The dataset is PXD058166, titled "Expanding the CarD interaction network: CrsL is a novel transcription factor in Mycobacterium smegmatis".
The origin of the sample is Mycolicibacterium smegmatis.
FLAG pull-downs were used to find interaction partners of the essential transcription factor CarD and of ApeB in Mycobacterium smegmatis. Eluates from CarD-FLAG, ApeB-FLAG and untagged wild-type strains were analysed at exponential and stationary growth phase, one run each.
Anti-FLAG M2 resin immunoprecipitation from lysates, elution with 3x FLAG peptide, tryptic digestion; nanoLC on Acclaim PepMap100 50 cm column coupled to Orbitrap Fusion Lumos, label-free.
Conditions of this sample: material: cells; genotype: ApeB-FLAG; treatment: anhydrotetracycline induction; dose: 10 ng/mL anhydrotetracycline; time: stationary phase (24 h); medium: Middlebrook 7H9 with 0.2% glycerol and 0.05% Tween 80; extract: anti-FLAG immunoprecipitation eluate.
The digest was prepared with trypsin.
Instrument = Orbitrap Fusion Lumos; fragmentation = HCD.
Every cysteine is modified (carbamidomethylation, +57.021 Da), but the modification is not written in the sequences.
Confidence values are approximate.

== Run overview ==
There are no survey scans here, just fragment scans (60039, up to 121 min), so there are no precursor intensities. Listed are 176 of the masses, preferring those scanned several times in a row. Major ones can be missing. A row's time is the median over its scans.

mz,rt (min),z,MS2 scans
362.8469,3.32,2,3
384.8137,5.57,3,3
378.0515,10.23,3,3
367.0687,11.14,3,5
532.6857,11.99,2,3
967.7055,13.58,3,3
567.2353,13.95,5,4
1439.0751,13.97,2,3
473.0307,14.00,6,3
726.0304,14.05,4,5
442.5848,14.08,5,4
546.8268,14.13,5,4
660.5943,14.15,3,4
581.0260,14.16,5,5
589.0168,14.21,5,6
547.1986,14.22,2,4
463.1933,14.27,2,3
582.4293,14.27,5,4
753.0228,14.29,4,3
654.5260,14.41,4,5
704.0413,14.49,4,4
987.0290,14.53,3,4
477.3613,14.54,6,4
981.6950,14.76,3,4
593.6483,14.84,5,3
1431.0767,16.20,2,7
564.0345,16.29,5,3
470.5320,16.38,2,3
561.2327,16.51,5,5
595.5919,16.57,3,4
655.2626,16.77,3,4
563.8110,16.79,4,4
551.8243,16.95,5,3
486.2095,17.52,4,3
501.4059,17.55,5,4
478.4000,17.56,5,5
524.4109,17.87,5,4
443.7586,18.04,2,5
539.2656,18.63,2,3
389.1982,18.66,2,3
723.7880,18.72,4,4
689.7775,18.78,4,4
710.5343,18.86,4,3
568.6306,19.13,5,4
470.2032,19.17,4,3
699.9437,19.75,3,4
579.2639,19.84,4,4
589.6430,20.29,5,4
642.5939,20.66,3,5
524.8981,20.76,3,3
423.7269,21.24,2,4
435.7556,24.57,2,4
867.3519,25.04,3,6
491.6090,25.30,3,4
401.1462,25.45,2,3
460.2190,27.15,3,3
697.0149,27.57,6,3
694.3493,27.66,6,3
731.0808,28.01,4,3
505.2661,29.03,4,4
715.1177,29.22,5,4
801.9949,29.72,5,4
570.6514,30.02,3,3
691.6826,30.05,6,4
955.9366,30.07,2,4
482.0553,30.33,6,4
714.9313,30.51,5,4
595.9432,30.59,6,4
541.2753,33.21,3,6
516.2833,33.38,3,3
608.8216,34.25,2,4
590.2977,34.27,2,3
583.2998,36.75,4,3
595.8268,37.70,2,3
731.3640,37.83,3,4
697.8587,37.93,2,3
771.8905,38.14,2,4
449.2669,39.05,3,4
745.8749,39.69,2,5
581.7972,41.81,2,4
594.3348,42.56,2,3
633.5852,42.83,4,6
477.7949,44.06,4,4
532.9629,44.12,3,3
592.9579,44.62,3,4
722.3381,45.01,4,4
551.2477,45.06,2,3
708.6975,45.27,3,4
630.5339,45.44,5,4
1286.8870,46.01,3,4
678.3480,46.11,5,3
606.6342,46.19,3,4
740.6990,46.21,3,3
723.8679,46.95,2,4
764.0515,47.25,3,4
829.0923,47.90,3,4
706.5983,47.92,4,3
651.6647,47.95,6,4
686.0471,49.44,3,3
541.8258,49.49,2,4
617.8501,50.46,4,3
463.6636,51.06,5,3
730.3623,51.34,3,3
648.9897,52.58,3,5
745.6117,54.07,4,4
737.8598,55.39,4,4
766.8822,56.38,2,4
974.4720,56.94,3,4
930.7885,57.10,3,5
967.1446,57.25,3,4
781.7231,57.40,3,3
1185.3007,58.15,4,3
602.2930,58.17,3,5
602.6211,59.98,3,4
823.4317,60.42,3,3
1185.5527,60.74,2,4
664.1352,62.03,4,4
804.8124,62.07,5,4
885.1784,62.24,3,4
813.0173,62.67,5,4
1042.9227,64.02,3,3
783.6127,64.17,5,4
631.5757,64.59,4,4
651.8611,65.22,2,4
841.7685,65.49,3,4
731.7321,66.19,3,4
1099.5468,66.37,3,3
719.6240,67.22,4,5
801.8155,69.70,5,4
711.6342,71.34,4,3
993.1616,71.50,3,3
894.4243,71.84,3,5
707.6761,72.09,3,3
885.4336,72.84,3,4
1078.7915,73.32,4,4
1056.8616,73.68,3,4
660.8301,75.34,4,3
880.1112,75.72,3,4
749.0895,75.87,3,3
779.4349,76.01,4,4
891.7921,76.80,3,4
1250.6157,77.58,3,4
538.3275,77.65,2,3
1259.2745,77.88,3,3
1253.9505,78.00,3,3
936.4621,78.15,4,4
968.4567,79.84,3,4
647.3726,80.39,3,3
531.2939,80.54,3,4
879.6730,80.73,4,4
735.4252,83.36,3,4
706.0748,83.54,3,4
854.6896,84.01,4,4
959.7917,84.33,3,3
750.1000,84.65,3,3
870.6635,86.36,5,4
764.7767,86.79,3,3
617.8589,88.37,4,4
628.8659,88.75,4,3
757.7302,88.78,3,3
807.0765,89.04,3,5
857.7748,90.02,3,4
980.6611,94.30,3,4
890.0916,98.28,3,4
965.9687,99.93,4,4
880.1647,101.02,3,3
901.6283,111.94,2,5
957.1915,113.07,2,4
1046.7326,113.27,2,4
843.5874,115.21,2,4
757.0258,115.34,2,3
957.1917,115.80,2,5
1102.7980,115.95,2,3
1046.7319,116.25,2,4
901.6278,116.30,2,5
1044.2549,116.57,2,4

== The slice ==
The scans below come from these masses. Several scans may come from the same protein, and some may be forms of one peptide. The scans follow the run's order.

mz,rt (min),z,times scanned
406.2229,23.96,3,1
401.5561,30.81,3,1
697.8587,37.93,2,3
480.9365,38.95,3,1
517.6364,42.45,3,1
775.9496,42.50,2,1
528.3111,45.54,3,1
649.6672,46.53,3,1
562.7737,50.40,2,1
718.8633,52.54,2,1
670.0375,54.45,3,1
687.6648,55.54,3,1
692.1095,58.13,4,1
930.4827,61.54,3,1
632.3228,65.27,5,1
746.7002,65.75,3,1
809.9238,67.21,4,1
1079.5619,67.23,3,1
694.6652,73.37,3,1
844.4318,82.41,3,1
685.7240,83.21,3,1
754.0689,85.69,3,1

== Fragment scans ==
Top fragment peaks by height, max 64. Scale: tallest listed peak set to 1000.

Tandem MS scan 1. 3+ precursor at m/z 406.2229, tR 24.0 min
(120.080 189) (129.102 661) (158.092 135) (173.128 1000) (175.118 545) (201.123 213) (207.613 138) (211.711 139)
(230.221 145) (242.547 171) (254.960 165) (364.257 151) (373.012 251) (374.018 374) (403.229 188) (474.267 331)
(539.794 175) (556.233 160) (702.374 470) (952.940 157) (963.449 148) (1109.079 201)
Interpreted peaks:
175.118	y1
403.229	y3
474.267	y4
702.374	y6
201.123	b2
158.092	y1-NH3
173.128	a2
Candidate: SLADKDIALDR - 0.99
From: Glycine dehydrogenase (decarboxylating) (gcvP, A0QYF7)

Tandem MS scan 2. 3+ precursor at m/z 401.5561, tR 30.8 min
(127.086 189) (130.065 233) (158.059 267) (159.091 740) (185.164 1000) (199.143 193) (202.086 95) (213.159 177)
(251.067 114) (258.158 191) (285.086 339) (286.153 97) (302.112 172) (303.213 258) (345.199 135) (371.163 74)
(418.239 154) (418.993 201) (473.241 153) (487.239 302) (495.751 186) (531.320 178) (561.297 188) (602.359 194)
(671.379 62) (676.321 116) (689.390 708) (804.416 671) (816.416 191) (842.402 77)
Interpreted peaks:
303.213	y2
418.239	y3
531.320	y4
602.359	y5
689.390	y6
345.199	y6++
804.416	y7
495.751	y8++
213.159	b2
671.379	y6-H2O
487.239	y8-NH3++
185.164	a2
258.158	int. VW-CO
286.153	int. VW
302.112	int. WD
159.091	W immonium
Candidate: IVWDSALDRK - 0.99
From: Uncharacterized protein (MSMEG_1332, A0QS34)

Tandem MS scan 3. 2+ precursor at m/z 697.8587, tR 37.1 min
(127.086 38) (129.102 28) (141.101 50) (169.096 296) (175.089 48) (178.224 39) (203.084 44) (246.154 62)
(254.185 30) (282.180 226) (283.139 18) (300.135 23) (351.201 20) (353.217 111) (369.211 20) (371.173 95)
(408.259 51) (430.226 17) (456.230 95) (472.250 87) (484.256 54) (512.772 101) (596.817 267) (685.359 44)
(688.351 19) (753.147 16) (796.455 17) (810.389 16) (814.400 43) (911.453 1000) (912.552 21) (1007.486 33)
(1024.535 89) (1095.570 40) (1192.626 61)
Interpreted peaks:
246.154	y2
472.250	y4
685.359	y6
814.400	y7
911.453	y8
456.230	y8++
1024.535	y9
512.772	y9++
1095.570	y10
1192.626	y11
596.817	y11++
203.084	b2
300.135	b3
371.173	b4
484.256	b5
175.089	a2
141.101	int. PA-CO
169.096	int. PA
282.180	int. PAL
Candidate: AMPALPENVPEAR - 0.99
From: DNA-binding response regulator PhoP (phoP, A0R4L1)

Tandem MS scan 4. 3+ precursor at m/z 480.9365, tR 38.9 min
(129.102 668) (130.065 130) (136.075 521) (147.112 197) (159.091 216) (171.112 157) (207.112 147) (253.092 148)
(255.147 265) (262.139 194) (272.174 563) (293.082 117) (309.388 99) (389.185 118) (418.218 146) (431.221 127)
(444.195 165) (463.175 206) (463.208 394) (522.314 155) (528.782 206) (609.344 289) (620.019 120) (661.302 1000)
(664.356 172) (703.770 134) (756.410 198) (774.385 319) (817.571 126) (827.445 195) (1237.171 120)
Interpreted peaks:
272.174	y2
522.314	y4
609.344	y5
756.410	y6
827.445	y7
664.356	y13++
171.112	b2
528.782	b11++
255.147	y2-NH3
Candidate: LGLTGTAAFSHLPR - 0.99
From: Probable hydrogen peroxide-inducible genes activator (MSMEI_1869, I7G596)

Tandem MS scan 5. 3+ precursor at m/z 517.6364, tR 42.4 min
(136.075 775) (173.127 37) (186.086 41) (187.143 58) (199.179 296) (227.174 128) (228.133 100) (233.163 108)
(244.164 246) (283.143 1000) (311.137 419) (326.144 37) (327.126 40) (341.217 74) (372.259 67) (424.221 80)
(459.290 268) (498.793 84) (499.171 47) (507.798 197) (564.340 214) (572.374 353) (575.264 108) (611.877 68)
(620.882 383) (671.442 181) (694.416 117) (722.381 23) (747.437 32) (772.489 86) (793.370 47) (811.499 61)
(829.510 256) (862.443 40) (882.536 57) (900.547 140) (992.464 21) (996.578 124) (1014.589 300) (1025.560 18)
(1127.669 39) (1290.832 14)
Interpreted peaks:
244.164	y2
372.259	y3
459.290	y4
572.374	y5
671.442	y6
772.489	y7
829.510	y8
900.547	y9
1014.589	y10
507.798	y10++
1127.669	y11
564.340	y11++
620.882	y12++
694.416	y13++
311.137	b2
424.221	b3
722.381	b6
811.499	y8-H2O
882.536	y9-H2O
996.578	y10-H2O
498.793	y10-H2O++
611.877	y12-H2O++
862.443	b8-H2O
283.143	a2
186.086	int. NA
199.179	int. II-CO
227.174	int. II
228.133	int. IN
341.217	int. IIN
136.075	Y immonium
Candidate: YFIINAGTVLSKPK - 0.99
From: DNA-binding response regulator PhoP (phoP, A0R4L1)

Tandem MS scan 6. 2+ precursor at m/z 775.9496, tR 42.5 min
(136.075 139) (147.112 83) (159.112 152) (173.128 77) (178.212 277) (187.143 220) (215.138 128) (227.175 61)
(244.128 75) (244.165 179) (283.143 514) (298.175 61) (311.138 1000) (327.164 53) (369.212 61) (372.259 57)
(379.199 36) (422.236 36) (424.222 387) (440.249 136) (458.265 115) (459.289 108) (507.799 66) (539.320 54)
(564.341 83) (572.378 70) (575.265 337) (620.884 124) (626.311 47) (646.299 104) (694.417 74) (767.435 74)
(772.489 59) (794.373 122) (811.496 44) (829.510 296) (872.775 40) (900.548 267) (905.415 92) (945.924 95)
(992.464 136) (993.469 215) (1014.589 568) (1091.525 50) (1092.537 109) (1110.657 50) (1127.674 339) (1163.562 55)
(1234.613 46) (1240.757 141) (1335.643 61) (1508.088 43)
The same neutral mass as scan 5, in a different charge state and at about the same time. Recurring here: that scan's y8, y9, y10, y10++, y11, y11++, y12++ and y13++.
Interpreted peaks:
147.112	y1
244.165	y2
372.259	y3
459.289	y4
572.378	y5
772.489	y7
829.510	y8
900.548	y9
1014.589	y10
507.799	y10++
1127.674	y11
564.341	y11++
1240.757	y12
620.884	y12++
694.417	y13++
311.138	b2
424.222	b3
811.496	y8-H2O
1110.657	y11-NH3
283.143	a2
767.435	precursor-NH3++
227.175	int. II
136.075	Y immonium
Candidate: YFIINAGTVLSKPK - 0.99
From: DNA-binding response regulator PhoP (phoP, A0R4L1)

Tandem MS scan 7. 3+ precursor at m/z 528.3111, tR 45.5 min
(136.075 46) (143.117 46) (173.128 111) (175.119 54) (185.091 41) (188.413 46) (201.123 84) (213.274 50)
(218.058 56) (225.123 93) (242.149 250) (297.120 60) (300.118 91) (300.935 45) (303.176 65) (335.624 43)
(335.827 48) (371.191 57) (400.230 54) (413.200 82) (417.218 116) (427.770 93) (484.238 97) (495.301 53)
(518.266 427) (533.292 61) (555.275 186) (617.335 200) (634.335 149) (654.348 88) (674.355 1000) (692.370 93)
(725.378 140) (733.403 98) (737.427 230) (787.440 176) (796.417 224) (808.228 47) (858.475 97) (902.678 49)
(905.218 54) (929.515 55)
Interpreted peaks:
533.292	y5
634.335	y6
733.403	y7
495.301	b5
737.427	b7
Candidate: ARPLGIEIVTADLSK - 0.90
From: Glycine dehydrogenase (decarboxylating) (gcvP, A0QYF7)
Another precursor seems to contribute: LQPSDLAALGVTNQR [z=3] - y1 175.119, b2 242.149, y2 303.176, y3 417.218, y4 518.266, y5 617.335, y6 674.355, b7 725.378, y7 787.440, b8 796.417, y8 858.475, y9 929.515

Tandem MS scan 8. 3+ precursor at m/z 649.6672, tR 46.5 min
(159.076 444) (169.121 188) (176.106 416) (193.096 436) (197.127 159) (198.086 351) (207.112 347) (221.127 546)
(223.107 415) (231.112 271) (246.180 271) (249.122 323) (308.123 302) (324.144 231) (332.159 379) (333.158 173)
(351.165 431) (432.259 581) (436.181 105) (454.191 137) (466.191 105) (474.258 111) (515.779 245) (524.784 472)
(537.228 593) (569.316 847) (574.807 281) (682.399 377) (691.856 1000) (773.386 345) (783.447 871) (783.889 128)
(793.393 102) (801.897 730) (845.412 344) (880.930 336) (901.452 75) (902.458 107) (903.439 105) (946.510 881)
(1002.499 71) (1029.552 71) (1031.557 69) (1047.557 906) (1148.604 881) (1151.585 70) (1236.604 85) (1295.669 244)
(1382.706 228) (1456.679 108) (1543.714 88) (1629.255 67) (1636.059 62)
Interpreted peaks: no assignments
Candidate: no reliable match

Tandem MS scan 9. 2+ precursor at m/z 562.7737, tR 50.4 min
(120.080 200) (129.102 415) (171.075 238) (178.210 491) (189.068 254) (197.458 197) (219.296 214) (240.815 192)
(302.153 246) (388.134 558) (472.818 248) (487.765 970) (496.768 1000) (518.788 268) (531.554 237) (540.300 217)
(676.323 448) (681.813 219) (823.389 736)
Interpreted peaks:
676.323	y6
823.389	y7
189.068	b2
302.153	b3
120.080	F immonium
Candidate: MGIFDSIADR - 0.90
From: Uncharacterized protein (MSMEG_1332, A0QS34)

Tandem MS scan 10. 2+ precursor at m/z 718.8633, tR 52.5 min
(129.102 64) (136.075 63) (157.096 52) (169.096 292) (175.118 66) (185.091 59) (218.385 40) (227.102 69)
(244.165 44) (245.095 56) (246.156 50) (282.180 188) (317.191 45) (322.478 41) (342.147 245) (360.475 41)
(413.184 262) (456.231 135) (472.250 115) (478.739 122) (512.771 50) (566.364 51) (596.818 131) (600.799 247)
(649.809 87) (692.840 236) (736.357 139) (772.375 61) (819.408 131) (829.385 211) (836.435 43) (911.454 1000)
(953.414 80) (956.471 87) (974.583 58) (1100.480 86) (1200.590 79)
Against scan 3, the neutral mass is about 42.01 Da heavier. Recurring here: scan 3's y2, y4, y8, y8++, y9++ and y11++. Shifted by that mass: scan 3's b2 to 245.095, b3 to 342.147, b4 to 413.184.
Interpreted peaks:
175.118	y1
246.156	y2
472.250	y4
911.454	y8
456.231	y8++
512.771	y9++
596.818	y11++
245.095	b2
342.147	b3
413.184	b4
169.096	int. PA
227.102	int. PE
282.180	int. PAL
Candidate: [Acetyl]-AMPALPENVPEAR - 0.99
From: DNA-binding response regulator PhoP (phoP, A0R4L1)
Another precursor seems to contribute: AASPHSLCEFIDASPSPFHVCATAAAR [z=4] - y3 317.191, y8 819.408, b9 953.414, y9 956.471, b10 1100.480, y11 1200.590

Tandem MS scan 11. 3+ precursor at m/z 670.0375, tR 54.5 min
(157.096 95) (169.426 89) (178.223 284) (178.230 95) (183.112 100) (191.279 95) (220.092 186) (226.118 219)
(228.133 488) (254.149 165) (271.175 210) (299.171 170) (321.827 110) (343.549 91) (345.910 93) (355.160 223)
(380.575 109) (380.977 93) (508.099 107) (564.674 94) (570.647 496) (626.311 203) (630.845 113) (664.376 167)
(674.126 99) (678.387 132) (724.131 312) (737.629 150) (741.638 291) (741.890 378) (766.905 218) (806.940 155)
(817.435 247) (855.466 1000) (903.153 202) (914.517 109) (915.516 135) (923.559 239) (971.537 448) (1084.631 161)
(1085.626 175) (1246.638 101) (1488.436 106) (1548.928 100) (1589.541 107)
Interpreted peaks:
664.376	y6
914.517	y8
971.537	y9
1084.631	y10
678.387	y13++
806.940	y16++
855.466	y17++
157.096	b2
228.133	b3
299.171	b4
271.175	y2-NH3
226.118	int. APG
355.160	int. PGAE
1085.626	y10 isotope
Candidate: VGAAPGAESALIGHLYAAALR - 0.90
From: Substrate-binding region of ABC-type glycine betaine transport system (lpqZ, I7GDF8)

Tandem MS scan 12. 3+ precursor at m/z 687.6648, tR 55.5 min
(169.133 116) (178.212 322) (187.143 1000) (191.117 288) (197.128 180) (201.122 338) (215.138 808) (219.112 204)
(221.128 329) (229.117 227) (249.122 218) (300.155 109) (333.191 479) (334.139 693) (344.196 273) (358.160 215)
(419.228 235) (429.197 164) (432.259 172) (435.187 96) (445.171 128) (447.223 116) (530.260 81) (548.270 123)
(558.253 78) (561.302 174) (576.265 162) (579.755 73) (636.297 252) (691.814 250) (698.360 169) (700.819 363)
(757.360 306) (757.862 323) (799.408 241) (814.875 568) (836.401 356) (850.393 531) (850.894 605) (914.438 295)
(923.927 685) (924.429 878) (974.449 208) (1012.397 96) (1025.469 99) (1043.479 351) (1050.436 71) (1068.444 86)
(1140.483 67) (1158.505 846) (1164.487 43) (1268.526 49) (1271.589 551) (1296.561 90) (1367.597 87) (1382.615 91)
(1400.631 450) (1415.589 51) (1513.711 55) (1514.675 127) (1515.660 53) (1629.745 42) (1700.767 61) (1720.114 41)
Interpreted peaks:
333.191	y2
432.259	y3
561.302	y4
698.360	y5
799.408	y6
914.438	y7
1043.479	y8
1158.505	y9
579.755	y9++
1271.589	y10
636.297	y10++
1400.631	y11
700.819	y11++
1513.711	y12
757.360	y12++
814.875	y13++
850.393	y14++
923.927	y15++
974.449	y16++
215.138	b2
548.270	b5
1025.469	y8-H2O
1140.483	y9-H2O
1382.615	y11-H2O
691.814	y11-H2O++
197.128	b2-H2O
344.196	b3-H2O
530.260	b5-H2O
187.143	a2
191.117	int. FA-CO
201.122	int. DI-CO
219.112	int. FA
221.128	int. TF-CO
229.117	int. DI
249.122	int. TF
300.155	int. ADI
334.139	int. FAD
358.160	int. DIE
429.197	int. ADIE
435.187	int. TFAD
447.223	int. FADI
757.862	y12++ isotope
850.894	y14++ isotope
924.429	y15++ isotope
Candidate: LTFADIELDEDTHEVWK - 0.99
From: DNA-binding response regulator PhoP (phoP, A0R4L1)

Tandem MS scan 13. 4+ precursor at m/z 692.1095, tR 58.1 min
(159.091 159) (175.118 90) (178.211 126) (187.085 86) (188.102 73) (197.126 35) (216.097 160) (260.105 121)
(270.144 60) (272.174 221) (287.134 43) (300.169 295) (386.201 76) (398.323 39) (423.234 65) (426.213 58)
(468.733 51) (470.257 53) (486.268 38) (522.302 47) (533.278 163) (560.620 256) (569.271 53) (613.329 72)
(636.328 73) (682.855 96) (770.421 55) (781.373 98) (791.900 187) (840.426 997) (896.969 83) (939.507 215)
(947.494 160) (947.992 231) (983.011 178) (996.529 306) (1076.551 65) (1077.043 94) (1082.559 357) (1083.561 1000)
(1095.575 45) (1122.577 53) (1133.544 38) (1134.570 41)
Interpreted peaks:
175.118	y1
636.328	y10++
791.900	y13++
840.426	y14++
560.620	y14+++
896.969	y15++
947.494	y16++
983.011	y17++
216.097	b2
287.134	b3
386.201	b4
188.102	a2
159.091	W immonium
947.992	y16++ isotope
Candidate: NTAVLDWATLPPVDRMELLTTHDR at M+1 - 0.90
From: Uncharacterized protein (MSMEG_1332, A0QS34)

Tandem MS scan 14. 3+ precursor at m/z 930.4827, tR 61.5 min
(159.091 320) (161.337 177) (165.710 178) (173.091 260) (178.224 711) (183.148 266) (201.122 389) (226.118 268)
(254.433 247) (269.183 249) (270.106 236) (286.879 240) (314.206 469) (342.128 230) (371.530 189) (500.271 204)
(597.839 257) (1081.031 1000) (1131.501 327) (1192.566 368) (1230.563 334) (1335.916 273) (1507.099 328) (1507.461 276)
Interpreted peaks: no assignments
Candidate: none found

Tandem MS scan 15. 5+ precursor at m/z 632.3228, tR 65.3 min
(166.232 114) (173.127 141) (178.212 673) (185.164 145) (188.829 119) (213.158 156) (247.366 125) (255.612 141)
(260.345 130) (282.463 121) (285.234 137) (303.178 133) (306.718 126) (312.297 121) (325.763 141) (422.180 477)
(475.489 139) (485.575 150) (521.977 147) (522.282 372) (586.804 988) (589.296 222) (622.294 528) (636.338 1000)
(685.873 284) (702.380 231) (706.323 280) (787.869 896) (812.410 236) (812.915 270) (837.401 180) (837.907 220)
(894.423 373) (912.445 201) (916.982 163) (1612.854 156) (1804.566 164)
Interpreted peaks:
522.282	y8++
586.804	y9++
636.338	y10++
685.873	y11++
787.869	b13++
837.401	b14++
894.423	b15++
837.907	b14++ isotope
Candidate: ILDHVWRYDFGGDVNVVESYVSYLRR - 0.60
From: DNA-binding response regulator PhoP (phoP, A0R4L1), if the peptide is right

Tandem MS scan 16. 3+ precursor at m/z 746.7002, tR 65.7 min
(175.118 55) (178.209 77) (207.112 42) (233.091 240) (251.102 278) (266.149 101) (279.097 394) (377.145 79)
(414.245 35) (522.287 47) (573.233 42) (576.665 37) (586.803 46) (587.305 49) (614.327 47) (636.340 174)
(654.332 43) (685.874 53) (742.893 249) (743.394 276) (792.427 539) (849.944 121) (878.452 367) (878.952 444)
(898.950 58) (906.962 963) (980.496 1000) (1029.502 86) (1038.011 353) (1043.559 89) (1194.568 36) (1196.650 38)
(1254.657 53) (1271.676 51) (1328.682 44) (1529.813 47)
Interpreted peaks:
175.118	y1
1043.559	y8
522.287	y8++
586.803	y9++
1271.676	y10
636.340	y10++
685.874	y11++
742.893	y12++
792.427	y13++
849.944	y14++
878.452	y15++
906.962	y16++
980.496	y17++
1038.011	y18++
279.097	b2
1029.502	y18-NH3++
251.102	a2
377.145	int. DFGG
587.305	y9++ isotope
743.394	y12++ isotope
878.952	y15++ isotope
Candidate: YDFGGDVNVVESYVSYLRR - 0.99
From: DNA-binding response regulator PhoP (phoP, A0R4L1)

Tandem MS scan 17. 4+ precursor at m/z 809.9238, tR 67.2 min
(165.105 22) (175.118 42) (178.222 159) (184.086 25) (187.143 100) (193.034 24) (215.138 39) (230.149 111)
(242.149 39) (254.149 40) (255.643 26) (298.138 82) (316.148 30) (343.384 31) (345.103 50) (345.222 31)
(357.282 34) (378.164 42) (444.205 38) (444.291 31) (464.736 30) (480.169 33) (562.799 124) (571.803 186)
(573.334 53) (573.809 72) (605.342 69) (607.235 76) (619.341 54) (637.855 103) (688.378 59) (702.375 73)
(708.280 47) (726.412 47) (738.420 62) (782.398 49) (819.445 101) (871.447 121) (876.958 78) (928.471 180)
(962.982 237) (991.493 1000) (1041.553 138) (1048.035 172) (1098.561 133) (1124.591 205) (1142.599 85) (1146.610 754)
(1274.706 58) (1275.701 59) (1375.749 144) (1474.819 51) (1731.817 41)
Interpreted peaks:
175.118	y1
345.222	y3
444.291	y4
573.334	y5
702.375	y6
1146.610	y10
573.809	y10++
1274.706	y11
637.855	y11++
1375.749	y12
688.378	y12++
1474.819	y13
819.445	y14++
876.958	y15++
962.982	y17++
991.493	y18++
1048.035	y19++
1098.561	y20++
316.148	b3
444.205	b4
871.447	b8
928.471	b9
464.736	b9++
1041.553	b10
1142.599	b11
571.803	b11++
298.138	b3-H2O
782.398	b7-H2O
1124.591	b11-H2O
562.799	b11-H2O++
619.341	b12-H2O++
187.143	int. LT-CO
215.138	int. LT
230.149	int. TK
242.149	int. LQ
345.103	int. GGDD
378.164	int. DYV
1275.701	y11 isotope
Candidate: DSLQDKIAGLTLGGDDYVTKPFSLEEVVAR - 0.99
From: DNA-binding response regulator PhoP (phoP, A0R4L1)

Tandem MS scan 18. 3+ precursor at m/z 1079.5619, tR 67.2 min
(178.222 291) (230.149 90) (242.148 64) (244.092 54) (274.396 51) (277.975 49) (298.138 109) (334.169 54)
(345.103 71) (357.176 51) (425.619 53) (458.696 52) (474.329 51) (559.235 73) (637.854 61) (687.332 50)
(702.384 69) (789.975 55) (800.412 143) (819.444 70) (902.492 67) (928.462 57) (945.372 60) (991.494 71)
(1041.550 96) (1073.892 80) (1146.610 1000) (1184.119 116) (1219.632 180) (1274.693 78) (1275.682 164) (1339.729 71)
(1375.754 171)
The same neutral mass as scan 17, in a different charge state and at about the same time. Recurring here: that scan's b10, y6, y10, y11, y11++, y12, y14++ and y18++.
Interpreted peaks:
702.384	y6
902.492	y8
1146.610	y10
1274.693	y11
637.854	y11++
1375.754	y12
819.444	y14++
991.494	y18++
1275.682	y24++
1339.729	y25++
559.235	b5
687.332	b6
800.412	b7
928.462	b9
1041.550	b10
298.138	b3-H2O
1073.892	precursor-NH3+++
230.149	int. TK
242.148	int. LQ
244.092	int. QD
345.103	int. GGDD
357.176	int. LQD
Candidate: DSLQDKIAGLTLGGDDYVTKPFSLEEVVAR - 0.90
From: DNA-binding response regulator PhoP (phoP, A0R4L1)

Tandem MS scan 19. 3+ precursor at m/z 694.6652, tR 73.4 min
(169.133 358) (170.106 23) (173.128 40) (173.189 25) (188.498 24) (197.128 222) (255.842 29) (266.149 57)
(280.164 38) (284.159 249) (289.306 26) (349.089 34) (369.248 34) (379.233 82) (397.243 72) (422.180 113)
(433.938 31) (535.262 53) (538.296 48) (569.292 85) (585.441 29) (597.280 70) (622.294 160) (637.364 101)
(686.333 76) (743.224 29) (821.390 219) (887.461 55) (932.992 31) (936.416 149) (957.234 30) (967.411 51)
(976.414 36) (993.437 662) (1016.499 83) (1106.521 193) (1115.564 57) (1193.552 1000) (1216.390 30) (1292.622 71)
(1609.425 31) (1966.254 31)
Interpreted peaks:
538.296	y4
637.364	y5
887.461	y7
1016.499	y8
1115.564	y9
967.411	b9
Candidate: YDFGGDVNVVESYVSYLR - 0.90
From: DNA-binding response regulator PhoP (phoP, A0R4L1)

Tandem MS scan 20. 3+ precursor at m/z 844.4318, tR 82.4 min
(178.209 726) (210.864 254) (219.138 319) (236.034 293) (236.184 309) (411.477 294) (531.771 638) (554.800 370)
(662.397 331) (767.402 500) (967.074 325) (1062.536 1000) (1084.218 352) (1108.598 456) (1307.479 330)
Interpreted peaks:
662.397	y6
1062.536	y10
531.771	y10++
767.402	b7
1108.598	b10
554.800	b10++
Candidate: EVRPDAVILDVMMPGMDGFGLLR - 0.60
From: DNA-binding response regulator PhoP (phoP, A0R4L1), if the peptide is right

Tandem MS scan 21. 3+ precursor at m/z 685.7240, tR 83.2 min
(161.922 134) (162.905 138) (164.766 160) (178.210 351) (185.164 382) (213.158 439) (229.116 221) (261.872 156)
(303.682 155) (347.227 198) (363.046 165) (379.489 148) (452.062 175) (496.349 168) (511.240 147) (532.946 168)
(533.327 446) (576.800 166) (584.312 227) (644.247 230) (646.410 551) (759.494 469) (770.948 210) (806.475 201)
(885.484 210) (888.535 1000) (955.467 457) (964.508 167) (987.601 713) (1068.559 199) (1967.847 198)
Interpreted peaks:
347.227	y3
533.327	y5
646.410	y6
759.494	y7
888.535	y8
987.601	y9
213.158	b2
955.467	b9
1068.559	b10
185.164	a2
229.116	int. VE
Candidate: VLVVDDEANIVELLSVSLK - 0.90
From: DNA-binding response regulator PhoP (phoP, A0R4L1)

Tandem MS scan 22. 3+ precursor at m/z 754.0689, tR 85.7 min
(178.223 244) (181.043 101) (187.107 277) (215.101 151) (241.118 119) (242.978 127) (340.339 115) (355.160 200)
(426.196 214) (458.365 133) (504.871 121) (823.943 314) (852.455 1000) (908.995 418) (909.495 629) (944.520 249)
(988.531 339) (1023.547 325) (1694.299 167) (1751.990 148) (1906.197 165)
Interpreted peaks:
823.943	y15++
852.455	y16++
908.995	y17++
944.520	y18++
1023.547	y20++
215.101	b2
355.160	b4-H2O
426.196	b5-H2O
187.107	a2
909.495	y17++ isotope
Candidate: DVASAIGGLATEVFEIGDIARR - 0.60
From: Uncharacterized protein (MSMEI_0962, I7FXE4), if the peptide is right

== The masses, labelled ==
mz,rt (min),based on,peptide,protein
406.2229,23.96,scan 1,SLADKDIALDR,gcvP
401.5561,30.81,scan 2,IVWDSALDRK,Uncharacterized protein (A0QS34)
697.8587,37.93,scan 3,AMPALPENVPEAR,phoP
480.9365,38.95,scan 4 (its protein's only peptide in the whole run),LGLTGTAAFSHLPR,Probable hydrogen peroxide-inducible genes activator (I7G596) (rests on one peptide)
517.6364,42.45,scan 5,YFIINAGTVLSKPK,phoP
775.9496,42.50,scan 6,YFIINAGTVLSKPK,phoP
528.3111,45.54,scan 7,ARPLGIEIVTADLSK,gcvP
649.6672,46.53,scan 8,unknown,-
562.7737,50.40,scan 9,MGIFDSIADR,Uncharacterized protein (A0QS34)
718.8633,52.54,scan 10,[Acetyl]-AMPALPENVPEAR,phoP
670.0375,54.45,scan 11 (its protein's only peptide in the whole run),VGAAPGAESALIGHLYAAALR,lpqZ (rests on one peptide)
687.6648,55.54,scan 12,LTFADIELDEDTHEVWK,phoP
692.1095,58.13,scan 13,NTAVLDWATLPPVDRMELLTTHDR at M+1,Uncharacterized protein (A0QS34)
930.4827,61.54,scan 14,unknown,-
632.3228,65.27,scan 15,ILDHVWRYDFGGDVNVVESYVSYLRR (uncertain),"phoP, if the peptide is right"
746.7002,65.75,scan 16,YDFGGDVNVVESYVSYLRR,phoP
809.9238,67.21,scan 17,DSLQDKIAGLTLGGDDYVTKPFSLEEVVAR,phoP
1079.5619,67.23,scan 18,DSLQDKIAGLTLGGDDYVTKPFSLEEVVAR,phoP
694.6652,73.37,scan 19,YDFGGDVNVVESYVSYLR,phoP
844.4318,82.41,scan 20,EVRPDAVILDVMMPGMDGFGLLR (uncertain),"phoP, if the peptide is right"
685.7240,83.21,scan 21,VLVVDDEANIVELLSVSLK,phoP
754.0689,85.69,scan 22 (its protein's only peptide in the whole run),DVASAIGGLATEVFEIGDIARR (uncertain),"Uncharacterized protein (I7FXE4), if the peptide is right (rests on one peptide)"

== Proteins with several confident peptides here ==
- Scans 1 and 7: 2 peptides of Glycine dehydrogenase (decarboxylating) (gcvP, A0QYF7). These scans cover residues 196-210 and 483-493 of its 946 residues.
- Scans 2, 9 and 13: 3 peptides of Uncharacterized protein (MSMEG_1332, A0QS34). These scans cover residues 1-10, 133-142 and 175-198 of its 285 residues.
- Scans 3, 5, 6, 10, 12, 16, 17, 18, 19 and 21: 7 peptides of DNA-binding response regulator PhoP (phoP, A0R4L1). These scans cover residues 2-33, 94-123, 143-159, 176-189 and 197-215 of its 239 residues. Scans 15 and 20 may belong here too.